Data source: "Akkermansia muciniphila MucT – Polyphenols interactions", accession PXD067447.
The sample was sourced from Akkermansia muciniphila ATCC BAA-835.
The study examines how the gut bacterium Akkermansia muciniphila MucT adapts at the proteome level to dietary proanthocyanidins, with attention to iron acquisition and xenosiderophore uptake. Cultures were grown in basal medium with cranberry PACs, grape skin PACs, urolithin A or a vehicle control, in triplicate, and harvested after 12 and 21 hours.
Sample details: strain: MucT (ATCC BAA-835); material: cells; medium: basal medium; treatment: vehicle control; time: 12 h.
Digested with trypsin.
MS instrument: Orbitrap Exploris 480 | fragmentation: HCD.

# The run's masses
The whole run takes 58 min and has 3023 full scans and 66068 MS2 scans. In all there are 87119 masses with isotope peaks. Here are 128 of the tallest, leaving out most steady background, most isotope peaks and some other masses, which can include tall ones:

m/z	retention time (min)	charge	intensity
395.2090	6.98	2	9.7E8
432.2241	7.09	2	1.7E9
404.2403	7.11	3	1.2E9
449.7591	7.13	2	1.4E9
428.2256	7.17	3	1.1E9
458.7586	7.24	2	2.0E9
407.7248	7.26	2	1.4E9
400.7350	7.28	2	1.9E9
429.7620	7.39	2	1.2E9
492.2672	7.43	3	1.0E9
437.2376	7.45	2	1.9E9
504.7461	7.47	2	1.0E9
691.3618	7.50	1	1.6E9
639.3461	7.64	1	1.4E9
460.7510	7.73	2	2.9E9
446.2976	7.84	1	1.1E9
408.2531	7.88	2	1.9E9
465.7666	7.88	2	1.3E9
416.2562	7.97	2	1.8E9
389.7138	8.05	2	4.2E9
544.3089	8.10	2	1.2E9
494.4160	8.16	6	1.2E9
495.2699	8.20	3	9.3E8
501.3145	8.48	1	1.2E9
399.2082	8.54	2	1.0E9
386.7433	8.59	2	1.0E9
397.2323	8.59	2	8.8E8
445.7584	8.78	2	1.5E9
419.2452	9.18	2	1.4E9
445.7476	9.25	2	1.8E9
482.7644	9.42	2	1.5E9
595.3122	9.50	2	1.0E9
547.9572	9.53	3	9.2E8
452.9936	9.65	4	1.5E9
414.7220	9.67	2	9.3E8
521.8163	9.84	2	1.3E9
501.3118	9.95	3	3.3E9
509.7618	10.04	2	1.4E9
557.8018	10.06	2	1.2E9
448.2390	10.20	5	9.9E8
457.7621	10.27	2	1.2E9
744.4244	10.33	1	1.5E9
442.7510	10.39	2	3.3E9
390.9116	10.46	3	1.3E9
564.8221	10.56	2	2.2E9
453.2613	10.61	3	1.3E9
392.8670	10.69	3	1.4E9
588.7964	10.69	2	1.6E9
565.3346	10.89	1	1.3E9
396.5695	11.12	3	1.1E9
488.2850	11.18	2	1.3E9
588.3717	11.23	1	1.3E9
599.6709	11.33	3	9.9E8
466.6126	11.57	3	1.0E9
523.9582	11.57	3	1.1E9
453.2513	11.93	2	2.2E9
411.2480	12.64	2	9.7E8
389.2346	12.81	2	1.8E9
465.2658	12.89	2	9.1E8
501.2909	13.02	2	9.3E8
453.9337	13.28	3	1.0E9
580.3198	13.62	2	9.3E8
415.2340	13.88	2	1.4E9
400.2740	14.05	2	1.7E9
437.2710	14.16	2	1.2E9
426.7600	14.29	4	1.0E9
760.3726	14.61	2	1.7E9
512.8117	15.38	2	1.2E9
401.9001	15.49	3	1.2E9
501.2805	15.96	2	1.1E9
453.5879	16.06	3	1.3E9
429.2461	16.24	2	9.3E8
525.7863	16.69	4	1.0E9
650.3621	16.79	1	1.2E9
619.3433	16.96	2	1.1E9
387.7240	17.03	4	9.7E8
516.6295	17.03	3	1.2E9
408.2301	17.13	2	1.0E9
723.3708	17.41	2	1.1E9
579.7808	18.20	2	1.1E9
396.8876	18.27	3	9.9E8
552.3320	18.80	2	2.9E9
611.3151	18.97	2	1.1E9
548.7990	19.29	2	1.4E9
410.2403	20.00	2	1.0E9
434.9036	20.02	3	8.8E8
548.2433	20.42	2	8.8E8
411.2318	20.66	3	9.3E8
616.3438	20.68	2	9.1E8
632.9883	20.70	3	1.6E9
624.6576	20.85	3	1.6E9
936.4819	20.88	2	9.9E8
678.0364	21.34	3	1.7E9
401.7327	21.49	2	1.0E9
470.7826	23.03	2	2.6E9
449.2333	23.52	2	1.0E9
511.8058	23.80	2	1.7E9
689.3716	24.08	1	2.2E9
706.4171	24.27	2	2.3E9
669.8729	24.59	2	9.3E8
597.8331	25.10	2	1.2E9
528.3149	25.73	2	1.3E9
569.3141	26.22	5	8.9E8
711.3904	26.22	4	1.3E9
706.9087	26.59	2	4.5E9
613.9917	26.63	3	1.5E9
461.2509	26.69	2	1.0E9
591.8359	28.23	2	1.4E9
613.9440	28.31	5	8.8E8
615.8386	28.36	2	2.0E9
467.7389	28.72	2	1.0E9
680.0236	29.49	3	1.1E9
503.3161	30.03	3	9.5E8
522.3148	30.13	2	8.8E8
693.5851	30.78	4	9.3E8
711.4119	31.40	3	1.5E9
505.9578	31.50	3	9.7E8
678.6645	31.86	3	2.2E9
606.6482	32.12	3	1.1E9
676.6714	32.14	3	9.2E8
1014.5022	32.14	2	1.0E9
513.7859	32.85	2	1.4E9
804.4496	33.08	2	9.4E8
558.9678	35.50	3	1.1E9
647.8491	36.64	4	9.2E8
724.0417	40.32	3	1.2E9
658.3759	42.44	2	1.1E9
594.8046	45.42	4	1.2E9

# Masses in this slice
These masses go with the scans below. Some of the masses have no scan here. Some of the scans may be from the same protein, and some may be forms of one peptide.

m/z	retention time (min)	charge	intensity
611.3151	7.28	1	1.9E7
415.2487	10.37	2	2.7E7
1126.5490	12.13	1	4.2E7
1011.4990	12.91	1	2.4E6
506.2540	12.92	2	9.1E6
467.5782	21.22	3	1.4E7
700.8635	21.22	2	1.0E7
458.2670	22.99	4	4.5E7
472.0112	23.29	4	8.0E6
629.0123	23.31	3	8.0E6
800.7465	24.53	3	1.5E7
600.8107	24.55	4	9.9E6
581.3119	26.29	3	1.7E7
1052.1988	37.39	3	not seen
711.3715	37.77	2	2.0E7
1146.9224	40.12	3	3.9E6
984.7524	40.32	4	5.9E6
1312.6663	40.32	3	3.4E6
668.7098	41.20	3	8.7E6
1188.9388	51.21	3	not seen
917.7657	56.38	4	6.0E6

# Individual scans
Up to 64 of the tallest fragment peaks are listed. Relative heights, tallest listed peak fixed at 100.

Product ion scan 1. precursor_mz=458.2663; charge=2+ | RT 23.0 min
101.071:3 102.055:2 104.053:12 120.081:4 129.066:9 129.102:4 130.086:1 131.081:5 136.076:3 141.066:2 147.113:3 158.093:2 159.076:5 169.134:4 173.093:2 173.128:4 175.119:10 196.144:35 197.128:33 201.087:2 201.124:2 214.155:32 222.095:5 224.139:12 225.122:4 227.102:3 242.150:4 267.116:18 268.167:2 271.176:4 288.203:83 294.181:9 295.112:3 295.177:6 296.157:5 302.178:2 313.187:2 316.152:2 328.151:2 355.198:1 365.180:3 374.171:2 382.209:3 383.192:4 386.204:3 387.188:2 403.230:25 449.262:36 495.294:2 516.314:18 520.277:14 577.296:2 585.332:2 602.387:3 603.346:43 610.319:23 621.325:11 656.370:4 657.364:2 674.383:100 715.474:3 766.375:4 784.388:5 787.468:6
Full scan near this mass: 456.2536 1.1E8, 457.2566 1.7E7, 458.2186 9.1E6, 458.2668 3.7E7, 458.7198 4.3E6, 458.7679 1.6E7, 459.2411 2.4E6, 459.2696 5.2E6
Fragment ions: 175.119 (y1 +R), 288.203 (y2 +L), 403.230 (y3 +D), 516.314 (y4 +I), 603.346 (y5 +S), 302.178 (y5++), 674.383 (y6 +A), 787.468 (y7 +I), 242.150 (b2 +QI), 313.187 (b3 +A), 158.093 (y1-NH3), 271.176 (y2-NH3), 386.204 (y3-NH3), 585.332 (y5-H2O), 656.370 (y6-H2O), 224.139 (b2-H2O), 225.122 (b2-NH3), 295.177 (b3-H2O), 296.157 (b3-NH3), 382.209 (b4-H2O), 383.192 (b4-NH3), 495.294 (b5-H2O), 610.319 (b6-H2O), 101.071 (a1), 214.155 (a2), 449.262 (prec-H2O++), 131.081 (internal-AS-CO), 141.066 (internal-AS-H2O), 159.076 (internal-AS), 173.128 (internal-SI-CO), 201.124 (internal-SI), 316.152 (internal-SID), 387.188 (internal-ASID)
Ranked matches:
- QIASIDLR, probability 0.99
Source protein: Polysaccharide export protein (Amuc_2077, B2UPB5)

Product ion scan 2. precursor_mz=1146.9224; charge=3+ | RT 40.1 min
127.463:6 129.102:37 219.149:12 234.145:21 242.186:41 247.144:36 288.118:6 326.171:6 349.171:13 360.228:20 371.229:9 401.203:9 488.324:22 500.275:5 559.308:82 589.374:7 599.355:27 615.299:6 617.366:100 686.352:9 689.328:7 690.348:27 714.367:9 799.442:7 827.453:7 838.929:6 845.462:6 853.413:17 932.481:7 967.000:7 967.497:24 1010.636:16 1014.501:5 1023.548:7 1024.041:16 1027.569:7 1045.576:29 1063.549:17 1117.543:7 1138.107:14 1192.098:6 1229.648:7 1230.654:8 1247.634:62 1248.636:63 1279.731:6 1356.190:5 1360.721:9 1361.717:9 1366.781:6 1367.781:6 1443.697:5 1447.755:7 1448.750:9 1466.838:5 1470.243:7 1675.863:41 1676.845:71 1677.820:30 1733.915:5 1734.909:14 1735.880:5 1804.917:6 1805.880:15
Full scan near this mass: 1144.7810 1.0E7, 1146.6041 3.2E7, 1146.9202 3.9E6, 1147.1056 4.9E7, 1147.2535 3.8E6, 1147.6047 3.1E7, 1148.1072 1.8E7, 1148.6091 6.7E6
Fragment ions: 1356.190 (y25++), 1470.243 (y27++ +EV), 288.118 (b3 +ADT), 401.203 (b4 +L), 500.275 (b5 +V), 799.442 (y8-NH3), 1675.863 (y31-NH3++), 967.000 (b18-NH3++)
Ranked matches:
- ADTLVEVEVTPNRPDLLSHNGMAYELAAISGR, probability 0.60
- VPAADM(ox)RPAIEKQLLAYQNQAMRTLGFAYR, probability 0.10
- something unlisted, probability 0.30
Source protein: Phenylalanine--tRNA ligase beta subunit (pheT, B2UP38), if the peptide is right
Looks chimeric with: FVLKEPMSLPSPIYMPIDSK (2+), giving 234.145 (y2), 247.144 (b2), 349.171 (y3), 360.228 (b3), 488.324 (b4), 559.308 (y5), 617.366 (b5), 690.348 (y6), 845.462 (b7), 853.413 (y7), 1045.576 (b9), 1063.549 (y9), 1247.634 (y11), 1360.721 (y12), 1447.755 (y13), 1733.915 (b15)

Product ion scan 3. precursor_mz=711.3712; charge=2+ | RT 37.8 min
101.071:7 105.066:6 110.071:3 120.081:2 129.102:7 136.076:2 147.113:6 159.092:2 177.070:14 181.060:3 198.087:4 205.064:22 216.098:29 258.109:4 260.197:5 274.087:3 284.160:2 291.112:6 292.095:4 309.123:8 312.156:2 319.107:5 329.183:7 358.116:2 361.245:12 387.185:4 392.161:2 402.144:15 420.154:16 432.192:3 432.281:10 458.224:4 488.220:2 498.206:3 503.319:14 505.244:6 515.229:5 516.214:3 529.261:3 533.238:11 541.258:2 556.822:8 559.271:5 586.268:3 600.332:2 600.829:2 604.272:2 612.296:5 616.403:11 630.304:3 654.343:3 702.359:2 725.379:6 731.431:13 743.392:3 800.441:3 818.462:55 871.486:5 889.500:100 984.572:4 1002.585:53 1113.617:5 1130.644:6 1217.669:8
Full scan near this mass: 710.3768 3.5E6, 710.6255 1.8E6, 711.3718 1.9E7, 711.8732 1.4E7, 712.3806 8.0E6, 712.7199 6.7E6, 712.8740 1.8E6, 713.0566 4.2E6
Fragment ions: 147.113 (y1 +K), 260.197 (y2 +L), 361.245 (y3 +T), 432.281 (y4 +A), 503.319 (y5 +A), 616.403 (y6 +I), 731.431 (y7 +D), 818.462 (y8 +S), 889.500 (y9 +A), 1002.585 (y10 +L), 1130.644 (y11 +Q), 1217.669 (y12 +S), 205.064 (b2 +TC), 292.095 (b3 +S), 420.154 (b4 +Q), 533.238 (b5 +L), 604.272 (b6 +A), 129.102 (y1-H2O), 871.486 (y9-H2O), 984.572 (y10-H2O), 1113.617 (y11-NH3), 556.822 (y11-H2O++), 600.332 (y12-H2O++), 600.829 (y12-NH3++), 274.087 (b3-H2O), 402.144 (b4-H2O), 515.229 (b5-H2O), 516.214 (b5-NH3), 586.268 (b6-H2O), 177.070 (a2), 392.161 (a4), 505.244 (a5), 702.359 (prec-H2O++), 198.087 (internal-SQ-H2O), 216.098 (internal-SQ), 319.107 (internal-CSQ), 329.183 (internal-SQL), 387.185 (internal-LASD), 432.192 (internal-CSQL), 101.071 (immonium Q)
Ranked matches:
- TCSQLASDIAATLK, probability 0.99
Source protein: Polysaccharide export protein (Amuc_2077, B2UPB5)

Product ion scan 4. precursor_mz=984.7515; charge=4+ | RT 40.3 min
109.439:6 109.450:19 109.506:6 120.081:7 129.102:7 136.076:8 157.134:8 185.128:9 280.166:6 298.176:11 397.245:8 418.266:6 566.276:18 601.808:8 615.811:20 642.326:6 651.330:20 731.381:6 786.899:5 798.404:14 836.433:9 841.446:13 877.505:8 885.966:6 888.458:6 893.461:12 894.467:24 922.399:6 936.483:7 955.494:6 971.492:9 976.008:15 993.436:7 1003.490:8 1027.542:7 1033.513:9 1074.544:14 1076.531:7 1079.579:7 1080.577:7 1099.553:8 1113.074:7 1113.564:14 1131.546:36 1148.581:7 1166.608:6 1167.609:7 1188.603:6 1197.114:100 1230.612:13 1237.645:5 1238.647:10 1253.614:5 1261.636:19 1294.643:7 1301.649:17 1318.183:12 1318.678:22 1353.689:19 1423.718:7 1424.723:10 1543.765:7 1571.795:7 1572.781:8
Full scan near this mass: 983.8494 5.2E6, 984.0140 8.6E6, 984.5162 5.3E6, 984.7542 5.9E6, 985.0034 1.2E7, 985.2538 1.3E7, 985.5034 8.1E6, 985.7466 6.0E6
Fragment ions: 418.266 (y4), 841.446 (y7 +PYY), 955.494 (y8 +N), 1113.074 (y19++), 1148.581 (y20++ +A), 1197.114 (y21++ +P), 798.404 (y21+++), 1261.636 (y22++ +E), 1318.183 (y23++ +L), 1353.689 (y24++ +A), 888.458 (b8), 1003.490 (b9 +D), 1131.546 (b11 +AG), 566.276 (b11++), 1230.612 (b12 +V), 615.811 (b12++), 1301.649 (b13 +A), 651.330 (b13++), 1543.765 (b15 +LE), 129.102 (y1-H2O), 1188.603 (y21-NH3++), 157.134 (internal-AL-CO), 185.128 (internal-AL), 397.245 (internal-PVSI), 120.081 (immonium F), 136.076 (immonium Y), 1318.678 (y23++ isotope)
Ranked matches:
- GYRPVSIDDAGVALEPAGDFVRLDQPELNPYYTAVK, probability 0.90
Source protein: Phenylalanine--tRNA ligase beta subunit (pheT, B2UP38)

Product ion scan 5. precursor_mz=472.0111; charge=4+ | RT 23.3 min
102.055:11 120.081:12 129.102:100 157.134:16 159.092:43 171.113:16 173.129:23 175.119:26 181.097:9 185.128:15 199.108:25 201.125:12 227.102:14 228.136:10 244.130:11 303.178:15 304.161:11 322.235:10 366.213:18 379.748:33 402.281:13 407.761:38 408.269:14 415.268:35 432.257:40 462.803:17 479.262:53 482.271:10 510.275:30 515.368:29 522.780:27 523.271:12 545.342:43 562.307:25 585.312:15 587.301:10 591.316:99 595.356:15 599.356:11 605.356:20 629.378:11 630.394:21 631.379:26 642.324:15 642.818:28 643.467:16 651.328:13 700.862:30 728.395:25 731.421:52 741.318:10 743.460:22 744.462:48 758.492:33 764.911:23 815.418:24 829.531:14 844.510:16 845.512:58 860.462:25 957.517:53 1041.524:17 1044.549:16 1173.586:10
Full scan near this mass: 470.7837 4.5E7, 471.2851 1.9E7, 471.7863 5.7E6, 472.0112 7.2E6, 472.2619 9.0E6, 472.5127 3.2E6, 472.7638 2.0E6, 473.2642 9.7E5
Fragment ions: 175.119 (y1 +R), 304.161 (y2 +E), 432.257 (y3 +K), 545.342 (y4 +L), 731.421 (y5 +W), 366.213 (y5++), 860.462 (y6 +E), 957.517 (y7 +P), 479.262 (y7++), 1044.549 (y8 +S), 522.780 (y8++), 1173.586 (y9 +E), 587.301 (y9++), 651.328 (y10++ +Q), 700.862 (y11++ +V), 764.911 (y12++ +K), 510.275 (y12+++), 562.307 (y14+++ +GV), 591.316 (y15+++ +S), 201.125 (b2 +IS), 642.324 (y10-H2O++), 642.818 (y10-NH3++), 173.129 (a2), 199.108 (internal-PE-CO), 227.102 (internal-PE), 228.136 (internal-VQ), 244.130 (internal-SGV), 102.055 (immonium E), 159.092 (immonium W)
Ranked matches:
- ISGVKVQESPEWLKER, probability 0.99
Source protein: Phenylalanine--tRNA ligase beta subunit (pheT, B2UP38)

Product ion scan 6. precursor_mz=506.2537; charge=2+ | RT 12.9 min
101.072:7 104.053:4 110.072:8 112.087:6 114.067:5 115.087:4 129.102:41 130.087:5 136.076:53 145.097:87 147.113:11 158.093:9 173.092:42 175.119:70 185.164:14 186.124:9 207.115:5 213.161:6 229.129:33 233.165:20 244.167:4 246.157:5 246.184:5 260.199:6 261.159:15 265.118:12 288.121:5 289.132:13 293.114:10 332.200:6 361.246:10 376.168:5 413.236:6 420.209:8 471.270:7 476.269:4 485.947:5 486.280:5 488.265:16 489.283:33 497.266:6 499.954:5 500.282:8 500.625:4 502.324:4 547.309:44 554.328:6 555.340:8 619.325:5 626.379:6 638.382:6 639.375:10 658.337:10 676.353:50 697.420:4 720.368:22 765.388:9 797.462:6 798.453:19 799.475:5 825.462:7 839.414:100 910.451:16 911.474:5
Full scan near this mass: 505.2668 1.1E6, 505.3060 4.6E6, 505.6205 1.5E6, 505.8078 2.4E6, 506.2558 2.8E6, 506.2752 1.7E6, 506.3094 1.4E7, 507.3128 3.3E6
Fragment ions: 147.113 (y1 +K), 260.199 (y2 +I), 361.246 (y3 +T), 547.309 (y5 +GE), 676.353 (y6 +E), 839.414 (y7 +Y), 420.209 (y7++), 910.451 (y8 +A), 173.092 (b2 +TA), 129.102 (y1-H2O), 130.087 (y1-NH3), 658.337 (y6-H2O), 145.097 (a2), 265.118 (internal-YE-CO), 288.121 (internal-GET), 293.114 (internal-YE), 136.076 (immonium Y)
Ranked matches:
- TAYEGETIK, probability 0.99
Source protein: Phenylalanine--tRNA ligase beta subunit (pheT, B2UP38)

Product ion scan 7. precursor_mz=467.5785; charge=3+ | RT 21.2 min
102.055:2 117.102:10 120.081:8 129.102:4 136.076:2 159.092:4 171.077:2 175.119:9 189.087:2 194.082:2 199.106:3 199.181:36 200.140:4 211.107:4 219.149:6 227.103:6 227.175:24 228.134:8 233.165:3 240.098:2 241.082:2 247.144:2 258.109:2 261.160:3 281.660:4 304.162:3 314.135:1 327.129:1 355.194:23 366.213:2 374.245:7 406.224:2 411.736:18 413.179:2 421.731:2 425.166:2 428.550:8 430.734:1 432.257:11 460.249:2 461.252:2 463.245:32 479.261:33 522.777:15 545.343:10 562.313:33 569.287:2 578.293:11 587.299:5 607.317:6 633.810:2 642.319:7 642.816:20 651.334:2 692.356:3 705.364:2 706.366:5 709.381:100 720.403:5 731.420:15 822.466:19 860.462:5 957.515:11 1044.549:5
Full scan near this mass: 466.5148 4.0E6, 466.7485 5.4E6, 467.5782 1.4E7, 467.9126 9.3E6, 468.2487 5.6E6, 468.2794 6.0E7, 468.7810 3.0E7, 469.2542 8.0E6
Relative to scan 5, the neutral mass is about 484.30 Da lighter. The peaks in common include scan 5's y5++, y6, y7, y7++, y8, y8++, y9++ and y10++.
Fragment ions: 175.119 (y1 +R), 304.162 (y2 +E), 432.257 (y3 +K), 545.343 (y4 +L), 731.420 (y5 +W), 366.213 (y5++), 860.462 (y6 +E), 430.734 (y6++), 957.515 (y7 +P), 479.261 (y7++), 1044.549 (y8 +S), 522.777 (y8++), 587.299 (y9++ +E), 651.334 (y10++ +Q), 228.134 (b2 +VQ), 421.731 (y6-H2O++), 578.293 (y9-H2O++), 642.319 (y10-H2O++), 642.816 (y10-NH3++), 211.107 (b2-NH3), 200.140 (a2), 314.135 (internal-ESP), 413.179 (internal-PEW), 102.055 (immonium E), 159.092 (immonium W)
Ranked matches:
- VQESPEWLKER, probability 0.99
Source protein: Phenylalanine--tRNA ligase beta subunit (pheT, B2UP38)
Looks chimeric with: ILFVGCKR (2+), giving 227.175 (b2), 374.245 (b3), 406.224 (y3), 463.245 (y4), 562.313 (y5), 709.381 (y6), 822.466 (y7)

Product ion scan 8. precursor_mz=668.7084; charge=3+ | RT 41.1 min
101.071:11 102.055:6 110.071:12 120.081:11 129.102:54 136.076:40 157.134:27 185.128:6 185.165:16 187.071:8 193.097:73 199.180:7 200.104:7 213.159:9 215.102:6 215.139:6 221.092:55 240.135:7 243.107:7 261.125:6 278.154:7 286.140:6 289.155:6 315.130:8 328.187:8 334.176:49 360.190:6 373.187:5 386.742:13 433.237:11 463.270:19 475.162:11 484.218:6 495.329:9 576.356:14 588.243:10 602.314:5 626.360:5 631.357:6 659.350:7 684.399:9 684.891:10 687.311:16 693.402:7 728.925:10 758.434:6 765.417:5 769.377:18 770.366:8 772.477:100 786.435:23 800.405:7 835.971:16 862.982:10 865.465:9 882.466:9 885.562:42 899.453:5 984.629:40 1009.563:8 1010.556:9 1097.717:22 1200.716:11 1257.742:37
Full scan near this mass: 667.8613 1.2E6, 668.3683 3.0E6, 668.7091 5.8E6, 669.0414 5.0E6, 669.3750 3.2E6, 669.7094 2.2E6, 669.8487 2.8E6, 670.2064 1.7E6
Fragment ions: 278.154 (y2 +MK), 463.270 (y4 +GK), 576.356 (y5 +I), 772.477 (y7 +PV), 386.742 (y7++), 885.562 (y8 +L), 984.629 (y9 +V), 1097.717 (y10 +I), 1200.716 (y11 +C), 1257.742 (y12 +G), 693.402 (y13++ +Q), 728.925 (y14++ +A), 786.435 (y15++ +D), 835.971 (y16++ +V), 221.092 (b2 +GY), 334.176 (b3 +L), 129.102 (y1-H2O), 261.125 (y2-NH3), 684.891 (y13-NH3++), 193.097 (a2), 185.165 (internal-LV-CO), 187.071 (internal-DA), 200.104 (internal-AQ), 213.159 (internal-LV), 215.102 (internal-VD), 286.140 (internal-VDA), 315.130 (internal-DAQ), 328.187 (internal-LVD), 495.329 (internal-PVIGK), 101.071 (immonium Q), 136.076 (immonium Y)
Ranked matches:
- GYLVDAQGCIVLPVIGKMK, probability 0.99
Source protein: Polysaccharide export protein (Amuc_2077, B2UPB5)

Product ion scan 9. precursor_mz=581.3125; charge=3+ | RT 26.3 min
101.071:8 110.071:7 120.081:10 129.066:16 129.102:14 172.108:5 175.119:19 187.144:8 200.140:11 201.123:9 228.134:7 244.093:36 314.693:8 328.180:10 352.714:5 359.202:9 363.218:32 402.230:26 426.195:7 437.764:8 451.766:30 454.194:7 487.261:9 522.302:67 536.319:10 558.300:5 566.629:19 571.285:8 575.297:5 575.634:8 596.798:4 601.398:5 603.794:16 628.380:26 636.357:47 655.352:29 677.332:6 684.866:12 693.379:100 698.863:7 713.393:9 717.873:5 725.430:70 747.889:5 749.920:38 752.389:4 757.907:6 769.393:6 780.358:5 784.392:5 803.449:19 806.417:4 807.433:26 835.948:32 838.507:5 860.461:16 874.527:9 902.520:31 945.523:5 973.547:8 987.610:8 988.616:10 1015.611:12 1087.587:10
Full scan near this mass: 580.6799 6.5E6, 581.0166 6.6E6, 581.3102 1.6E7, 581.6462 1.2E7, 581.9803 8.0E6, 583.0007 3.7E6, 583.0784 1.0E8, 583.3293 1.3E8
Fragment ions: 175.119 (y1 +R), 601.398 (y5), 522.302 (y9++), 636.357 (y11++ +ID), 693.379 (y12++ +N), 749.920 (y13++ +L), 807.433 (y14++ +D), 835.948 (y15++ +G), 129.066 (b2 +AG), 244.093 (b3 +D), 684.866 (y12-NH3++), 454.194 (b5-NH3), 101.071 (a2), 575.634 (prec-NH3+++), 200.140 (internal-LN-CO), 201.123 (internal-VT), 228.134 (internal-LN)
Ranked matches:
- AGDLNIDGNRDVTLIR, probability 0.99
Source protein: Polysaccharide export protein (Amuc_2077, B2UPB5)

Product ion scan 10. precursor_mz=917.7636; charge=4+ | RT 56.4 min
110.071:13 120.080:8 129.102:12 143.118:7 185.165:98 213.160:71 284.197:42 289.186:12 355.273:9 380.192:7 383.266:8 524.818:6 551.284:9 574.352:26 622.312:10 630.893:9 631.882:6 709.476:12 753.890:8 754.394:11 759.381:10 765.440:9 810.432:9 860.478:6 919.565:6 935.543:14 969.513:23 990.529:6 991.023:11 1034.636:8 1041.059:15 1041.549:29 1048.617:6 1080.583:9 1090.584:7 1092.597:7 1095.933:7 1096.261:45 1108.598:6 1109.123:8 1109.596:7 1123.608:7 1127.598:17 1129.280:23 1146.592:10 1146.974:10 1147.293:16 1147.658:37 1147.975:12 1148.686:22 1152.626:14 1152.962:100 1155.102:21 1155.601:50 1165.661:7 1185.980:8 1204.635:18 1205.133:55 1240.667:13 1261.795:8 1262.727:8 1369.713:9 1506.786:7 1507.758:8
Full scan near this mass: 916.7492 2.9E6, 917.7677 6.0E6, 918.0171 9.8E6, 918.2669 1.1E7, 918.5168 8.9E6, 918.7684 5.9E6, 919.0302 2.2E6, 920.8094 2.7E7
Fragment ions: 289.186 (y3 +AAK), 551.284 (y5 +FD), 622.312 (y6 +A), 759.381 (y7 +H), 380.192 (y7++), 969.513 (y9 +PL), 1127.598 (y11 +GT), 1240.667 (y12 +L), 1369.713 (y13 +E), 1506.786 (y14 +H), 753.890 (y14++), 810.432 (y15++ +L), 990.529 (y18++ +NFV), 1041.059 (y19++ +T), 1155.102 (y21++ +DI), 1204.635 (y22++ +V), 1095.933 (y30+++), 1152.626 (y32+++ +AV), 213.160 (b2 +LV), 284.197 (b3 +A), 383.266 (b4 +V), 709.476 (b7 +GLR), 574.352 (b11++), 630.893 (b12++ +I), 129.102 (y1-H2O), 1146.592 (y21-NH3++), 1262.727 (b23-NH3++), 185.165 (a2), 355.273 (a4), 110.071 (immonium H), 120.080 (immonium F), 754.394 (y14++ isotope), 991.023 (y18++ isotope), 1155.601 (y21++ isotope)
Ranked matches:
- LVAVGLRPINNIVDITNFVLHELGTPLHAFDAAK, probability 0.99
Source protein: Phenylalanine--tRNA ligase beta subunit (pheT, B2UP38)

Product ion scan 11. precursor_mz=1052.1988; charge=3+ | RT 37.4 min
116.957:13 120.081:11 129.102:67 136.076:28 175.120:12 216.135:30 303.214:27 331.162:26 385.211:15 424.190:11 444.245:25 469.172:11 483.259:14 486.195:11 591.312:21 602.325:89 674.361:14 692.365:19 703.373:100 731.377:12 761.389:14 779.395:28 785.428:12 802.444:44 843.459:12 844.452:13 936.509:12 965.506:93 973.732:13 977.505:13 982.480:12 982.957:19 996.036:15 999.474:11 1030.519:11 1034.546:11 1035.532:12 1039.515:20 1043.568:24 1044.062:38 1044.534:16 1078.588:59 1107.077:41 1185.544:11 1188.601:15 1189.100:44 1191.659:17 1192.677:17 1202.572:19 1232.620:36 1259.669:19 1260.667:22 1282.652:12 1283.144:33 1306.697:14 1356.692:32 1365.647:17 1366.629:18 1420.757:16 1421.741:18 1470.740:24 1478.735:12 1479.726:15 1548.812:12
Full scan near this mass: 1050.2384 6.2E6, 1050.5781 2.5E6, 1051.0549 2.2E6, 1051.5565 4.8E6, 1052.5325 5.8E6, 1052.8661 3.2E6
Fragment ions: 303.214 (y2 +RK), 602.325 (y5 +PSD), 703.373 (y6 +T), 802.444 (y7 +V), 965.506 (y8 +Y), 483.259 (y8++), 1078.588 (y9 +I), 1191.659 (y10 +I), 1306.697 (y11 +D), 1420.757 (y12 +N), 1548.812 (y13 +Q), 1188.601 (y19++), 1282.652 (y21++ +TS), 216.135 (b2 +SK), 331.162 (b3 +D), 444.245 (b4 +L), 591.312 (b5 +F), 692.365 (b6 +T), 779.395 (b7 +S), 1039.515 (b9 +PY), 1202.572 (b10 +Y), 1365.647 (b11 +Y), 1478.735 (b12 +I), 129.102 (y1-H2O), 785.428 (y7-NH3), 674.361 (b6-H2O), 761.389 (b7-H2O), 1185.544 (b10-NH3), 385.211 (internal-VTPS), 424.190 (internal-PYY), 486.195 (internal-QQND), 120.081 (immonium F), 136.076 (immonium Y), 1283.144 (y21++ isotope), 1479.726 (b12 isotope)
Ranked matches:
- SKDLFTSPYYYIQQNDIIYVTPSDRK, probability 0.99
Source protein: Polysaccharide export protein (Amuc_2077, B2UPB5)

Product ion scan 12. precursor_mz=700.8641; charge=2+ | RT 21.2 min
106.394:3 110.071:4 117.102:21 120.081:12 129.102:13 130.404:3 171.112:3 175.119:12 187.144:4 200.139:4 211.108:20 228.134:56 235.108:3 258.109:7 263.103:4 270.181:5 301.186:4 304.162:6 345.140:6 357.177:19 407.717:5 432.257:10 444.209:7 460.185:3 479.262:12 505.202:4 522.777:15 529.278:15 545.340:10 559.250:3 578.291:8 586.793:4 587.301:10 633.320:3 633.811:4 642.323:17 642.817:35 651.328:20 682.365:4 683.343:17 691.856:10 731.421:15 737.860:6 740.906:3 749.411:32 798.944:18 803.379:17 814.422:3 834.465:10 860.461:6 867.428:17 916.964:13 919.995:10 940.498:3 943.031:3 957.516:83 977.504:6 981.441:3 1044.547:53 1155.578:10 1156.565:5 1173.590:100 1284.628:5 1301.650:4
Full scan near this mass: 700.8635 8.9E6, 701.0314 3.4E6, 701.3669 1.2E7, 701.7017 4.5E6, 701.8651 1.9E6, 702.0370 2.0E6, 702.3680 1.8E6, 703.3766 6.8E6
The same neutral mass as scan 7, at another charge and at about the same time. Shared peaks include scan 7's y5, y6, y7, y7++, y8, y8++, y9++ and y10++.
Fragment ions: 175.119 (y1 +R), 304.162 (y2 +E), 432.257 (y3 +K), 545.340 (y4 +L), 731.421 (y5 +W), 860.461 (y6 +E), 957.516 (y7 +P), 479.262 (y7++), 1044.547 (y8 +S), 522.777 (y8++), 1173.590 (y9 +E), 587.301 (y9++), 1301.650 (y10 +Q), 651.328 (y10++), 228.134 (b2 +VQ), 357.177 (b3 +E), 444.209 (b4 +S), 1155.578 (y9-H2O), 1156.565 (y9-NH3), 578.291 (y9-H2O++), 1284.628 (y10-NH3), 642.323 (y10-H2O++), 642.817 (y10-NH3++), 211.108 (b2-NH3), 200.139 (a2), 691.856 (prec-H2O++), 258.109 (internal-QE), 345.140 (internal-QES)
Ranked matches:
- VQESPEWLKER, probability 0.99
Source protein: Phenylalanine--tRNA ligase beta subunit (pheT, B2UP38)

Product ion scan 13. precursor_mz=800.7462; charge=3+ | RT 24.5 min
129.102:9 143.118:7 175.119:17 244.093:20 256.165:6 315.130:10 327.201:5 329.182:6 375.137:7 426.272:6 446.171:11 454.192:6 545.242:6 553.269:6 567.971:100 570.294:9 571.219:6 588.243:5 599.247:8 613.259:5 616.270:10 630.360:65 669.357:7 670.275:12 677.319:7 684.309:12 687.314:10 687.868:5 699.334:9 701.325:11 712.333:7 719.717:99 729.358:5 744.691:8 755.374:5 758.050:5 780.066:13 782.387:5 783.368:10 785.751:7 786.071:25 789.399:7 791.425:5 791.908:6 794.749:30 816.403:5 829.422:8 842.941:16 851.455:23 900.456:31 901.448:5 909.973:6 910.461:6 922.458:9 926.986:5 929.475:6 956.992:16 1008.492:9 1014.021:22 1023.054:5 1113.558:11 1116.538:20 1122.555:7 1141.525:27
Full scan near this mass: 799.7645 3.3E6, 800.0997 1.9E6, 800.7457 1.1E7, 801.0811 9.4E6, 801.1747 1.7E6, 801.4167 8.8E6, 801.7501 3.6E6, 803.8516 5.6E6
Against scan 9, the neutral mass is about 658.30 Da heavier. Shared peaks include scan 9's b3 and y1. Moved by the same mass, divided by the ion's charge: scan 9's y9++ to 851.455 (y15++ here).
Fragment ions: 175.119 (y1 +R), 677.319 (y6), 630.360 (y11++), 687.868 (y12++ +D), 851.455 (y15++ +GNR), 719.717 (y19+++), 244.093 (b3 +AGD), 699.334 (b7), 1141.525 (b11), 926.986 (b17++), 1113.558 (b21++), 816.403 (y7-NH3), 929.475 (y8-NH3), 842.941 (y15-NH3++), 900.456 (y16-NH3++), 956.992 (y17-NH3++), 1014.021 (y18-NH3++), 454.192 (b5-NH3), 1008.492 (b10-H2O), 794.749 (prec-H2O+++)
Ranked matches:
- AGDLNIDGNRDVTLIRETNGTR, probability 0.90
Source protein: Polysaccharide export protein (Amuc_2077, B2UPB5)

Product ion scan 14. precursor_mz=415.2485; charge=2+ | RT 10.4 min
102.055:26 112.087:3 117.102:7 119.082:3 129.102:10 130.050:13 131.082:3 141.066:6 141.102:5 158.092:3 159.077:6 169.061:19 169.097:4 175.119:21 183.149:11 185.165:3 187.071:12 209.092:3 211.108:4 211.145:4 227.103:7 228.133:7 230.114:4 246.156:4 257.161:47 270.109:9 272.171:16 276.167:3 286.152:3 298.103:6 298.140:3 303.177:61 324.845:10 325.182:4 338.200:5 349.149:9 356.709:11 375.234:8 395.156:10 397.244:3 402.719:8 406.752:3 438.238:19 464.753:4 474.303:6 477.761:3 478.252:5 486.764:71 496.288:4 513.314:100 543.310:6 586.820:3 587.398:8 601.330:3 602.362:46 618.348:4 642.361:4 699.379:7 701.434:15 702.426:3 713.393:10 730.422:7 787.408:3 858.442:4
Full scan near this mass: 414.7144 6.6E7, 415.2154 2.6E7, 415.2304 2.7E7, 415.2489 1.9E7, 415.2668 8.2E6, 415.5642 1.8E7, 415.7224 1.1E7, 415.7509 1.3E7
Fragment ions: 175.119 (y1 +R), 276.167 (y2 +T), 375.234 (y3 +V), 602.362 (y6 +GGI), 730.422 (y7 +Q), 228.133 (b2 +VQ), 158.092 (y1-NH3), 713.393 (y7-NH3), 356.709 (y7-H2O++), 211.108 (b2-NH3), 438.238 (b5-NH3), 257.161 (a3), 112.087 (immonium R-NH3)
Ranked matches:
- VQGGIVTR, probability 0.99
Source protein: Phenylalanine--tRNA ligase beta subunit (pheT, B2UP38)
Looks chimeric with: EGEPLGAR (2+), giving 187.071 (b2), 246.156 (y2), 303.177 (y3), 513.314 (y5), 642.361 (y6), 699.379 (y7)

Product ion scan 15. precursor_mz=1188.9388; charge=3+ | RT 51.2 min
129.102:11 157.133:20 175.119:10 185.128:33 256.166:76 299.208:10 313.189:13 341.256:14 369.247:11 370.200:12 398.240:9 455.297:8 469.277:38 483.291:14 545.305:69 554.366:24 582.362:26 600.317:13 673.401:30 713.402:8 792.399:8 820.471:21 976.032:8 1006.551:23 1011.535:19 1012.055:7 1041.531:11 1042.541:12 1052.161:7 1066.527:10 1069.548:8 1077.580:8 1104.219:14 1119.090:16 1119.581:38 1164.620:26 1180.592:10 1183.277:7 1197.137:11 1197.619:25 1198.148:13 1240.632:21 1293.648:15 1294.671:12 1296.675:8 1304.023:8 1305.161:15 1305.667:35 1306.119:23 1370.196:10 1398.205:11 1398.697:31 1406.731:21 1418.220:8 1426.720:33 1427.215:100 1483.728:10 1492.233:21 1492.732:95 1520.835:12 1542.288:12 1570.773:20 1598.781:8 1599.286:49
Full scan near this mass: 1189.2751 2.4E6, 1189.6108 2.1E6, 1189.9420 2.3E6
Fragment ions: 175.119 (y1 +R), 545.305 (y5), 673.401 (y6 +K), 820.471 (y7 +F), 1006.551 (y8 +W), 1077.580 (y9 +A), 1164.620 (y10 +S), 1293.648 (y11 +E), 1406.731 (y12 +L), 1119.090 (y20++), 1197.137 (y22++ +GV), 1240.632 (y23++ +S), 1305.161 (y24++ +E), 1398.205 (y26++ +GE), 1426.720 (y27++ +G), 1492.233 (y28++ +M), 1598.781 (y31++ +GGV), 185.128 (b2 +AL), 256.166 (b3 +A), 369.247 (b4 +I), 483.291 (b6 +GG), 582.362 (b7 +V), 713.402 (b8 +M), 1483.728 (y28-NH3++), 157.133 (a2), 341.256 (a4), 455.297 (a6), 554.366 (a7), 1183.277 (prec-NH3+++), 313.189 (internal-KPS), 1305.667 (y24++ isotope), 1398.697 (y26++ isotope), 1427.215 (y27++ isotope)
Ranked matches:
- ALAIGGVMGGEESGVTDATTDIILESAWFKPSSVR, probability 0.99
Source protein: Phenylalanine--tRNA ligase beta subunit (pheT, B2UP38)

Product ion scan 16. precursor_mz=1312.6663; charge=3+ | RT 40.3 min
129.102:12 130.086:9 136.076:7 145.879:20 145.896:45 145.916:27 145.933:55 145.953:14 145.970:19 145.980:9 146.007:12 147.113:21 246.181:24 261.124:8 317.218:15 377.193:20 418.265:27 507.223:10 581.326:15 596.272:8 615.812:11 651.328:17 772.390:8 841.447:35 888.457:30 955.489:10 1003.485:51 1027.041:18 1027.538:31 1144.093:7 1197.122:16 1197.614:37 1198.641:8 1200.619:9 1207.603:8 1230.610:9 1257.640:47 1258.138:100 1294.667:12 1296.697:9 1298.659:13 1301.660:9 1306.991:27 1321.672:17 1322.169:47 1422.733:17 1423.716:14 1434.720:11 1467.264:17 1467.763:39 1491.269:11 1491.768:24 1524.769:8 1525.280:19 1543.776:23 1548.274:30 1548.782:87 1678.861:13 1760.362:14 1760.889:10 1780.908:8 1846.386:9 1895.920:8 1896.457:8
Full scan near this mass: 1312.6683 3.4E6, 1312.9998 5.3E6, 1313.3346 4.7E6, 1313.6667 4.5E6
The same neutral mass as scan 4, in a different charge state and at about the same time. The peaks in common include scan 4's b12++, b13, b13++, b15, y4, y7, y8 and y21++.
Fragment ions: 147.113 (y1 +K), 246.181 (y2 +V), 317.218 (y3 +A), 418.265 (y4 +T), 581.326 (y5 +Y), 841.447 (y7 +PY), 955.489 (y8 +N), 1197.614 (y10 +EL), 1294.667 (y11 +P), 1422.733 (y12 +Q), 1027.041 (y17++), 1197.122 (y21++), 1467.264 (y27++), 1524.769 (y28++ +D), 377.193 (b3 +GYR), 888.457 (b8), 1003.485 (b9 +D), 1230.610 (b12 +AGV), 615.812 (b12++), 1301.660 (b13 +A), 651.328 (b13++), 1543.776 (b15 +LE), 772.390 (b15++), 1257.640 (b24++), 1321.672 (b25++ +Q), 1434.720 (b27++ +PE), 1491.269 (b28++ +L), 1548.274 (b29++ +N), 129.102 (y1-H2O), 130.086 (y1-NH3), 1306.991 (prec-NH3+++), 261.124 (internal-PY), 596.272 (internal-PYYTA), 136.076 (immonium Y), 1027.538 (y17++ isotope), 1258.138 (b24++ isotope), 1322.169 (b25++ isotope), 1467.763 (y27++ isotope), 1491.768 (b28++ isotope), 1525.280 (y28++ isotope), 1548.782 (b29++ isotope)
Ranked matches:
- GYRPVSIDDAGVALEPAGDFVRLDQPELNPYYTAVK, probability 0.99
Source protein: Phenylalanine--tRNA ligase beta subunit (pheT, B2UP38)

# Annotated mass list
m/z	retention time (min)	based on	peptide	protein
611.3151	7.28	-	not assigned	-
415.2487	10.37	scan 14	VQGGIVTR	pheT
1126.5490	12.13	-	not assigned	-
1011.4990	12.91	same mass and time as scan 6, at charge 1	TAYEGETIK	pheT
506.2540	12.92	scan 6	TAYEGETIK	pheT
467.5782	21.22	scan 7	VQESPEWLKER	pheT
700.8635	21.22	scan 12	VQESPEWLKER	pheT
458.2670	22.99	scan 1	QIASIDLR	Polysaccharide export protein (B2UPB5)
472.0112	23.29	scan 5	ISGVKVQESPEWLKER	pheT
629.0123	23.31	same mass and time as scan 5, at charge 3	ISGVKVQESPEWLKER	pheT
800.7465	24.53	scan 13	AGDLNIDGNRDVTLIRETNGTR	Polysaccharide export protein (B2UPB5)
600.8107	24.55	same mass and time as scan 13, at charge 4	AGDLNIDGNRDVTLIRETNGTR	Polysaccharide export protein (B2UPB5)
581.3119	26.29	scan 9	AGDLNIDGNRDVTLIR	Polysaccharide export protein (B2UPB5)
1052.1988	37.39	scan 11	SKDLFTSPYYYIQQNDIIYVTPSDRK	Polysaccharide export protein (B2UPB5)
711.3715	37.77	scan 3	TCSQLASDIAATLK	Polysaccharide export protein (B2UPB5)
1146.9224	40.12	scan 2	ADTLVEVEVTPNRPDLLSHNGMAYELAAISGR (uncertain)	pheT, if the peptide is right
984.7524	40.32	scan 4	GYRPVSIDDAGVALEPAGDFVRLDQPELNPYYTAVK	pheT
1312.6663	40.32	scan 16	GYRPVSIDDAGVALEPAGDFVRLDQPELNPYYTAVK	pheT
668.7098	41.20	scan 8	GYLVDAQGCIVLPVIGKMK	Polysaccharide export protein (B2UPB5)
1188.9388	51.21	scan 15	ALAIGGVMGGEESGVTDATTDIILESAWFKPSSVR	pheT
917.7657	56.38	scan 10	LVAVGLRPINNIVDITNFVLHELGTPLHAFDAAK	pheT

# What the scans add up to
- Scans 1, 3, 8, 9, 11 and 13: 6 peptides of Polysaccharide export protein (Amuc_2077, B2UPB5). These scans cover residues 93-111, 116-129 and 176-231 of its 260 residues.
- Scans 4, 5, 6, 7, 10, 12, 14, 15 and 16: 7 peptides of Phenylalanine--tRNA ligase beta subunit (pheT, B2UP38). These scans cover residues 186-288 and 311-345 of its 839 residues. Scan 2 may belong here too.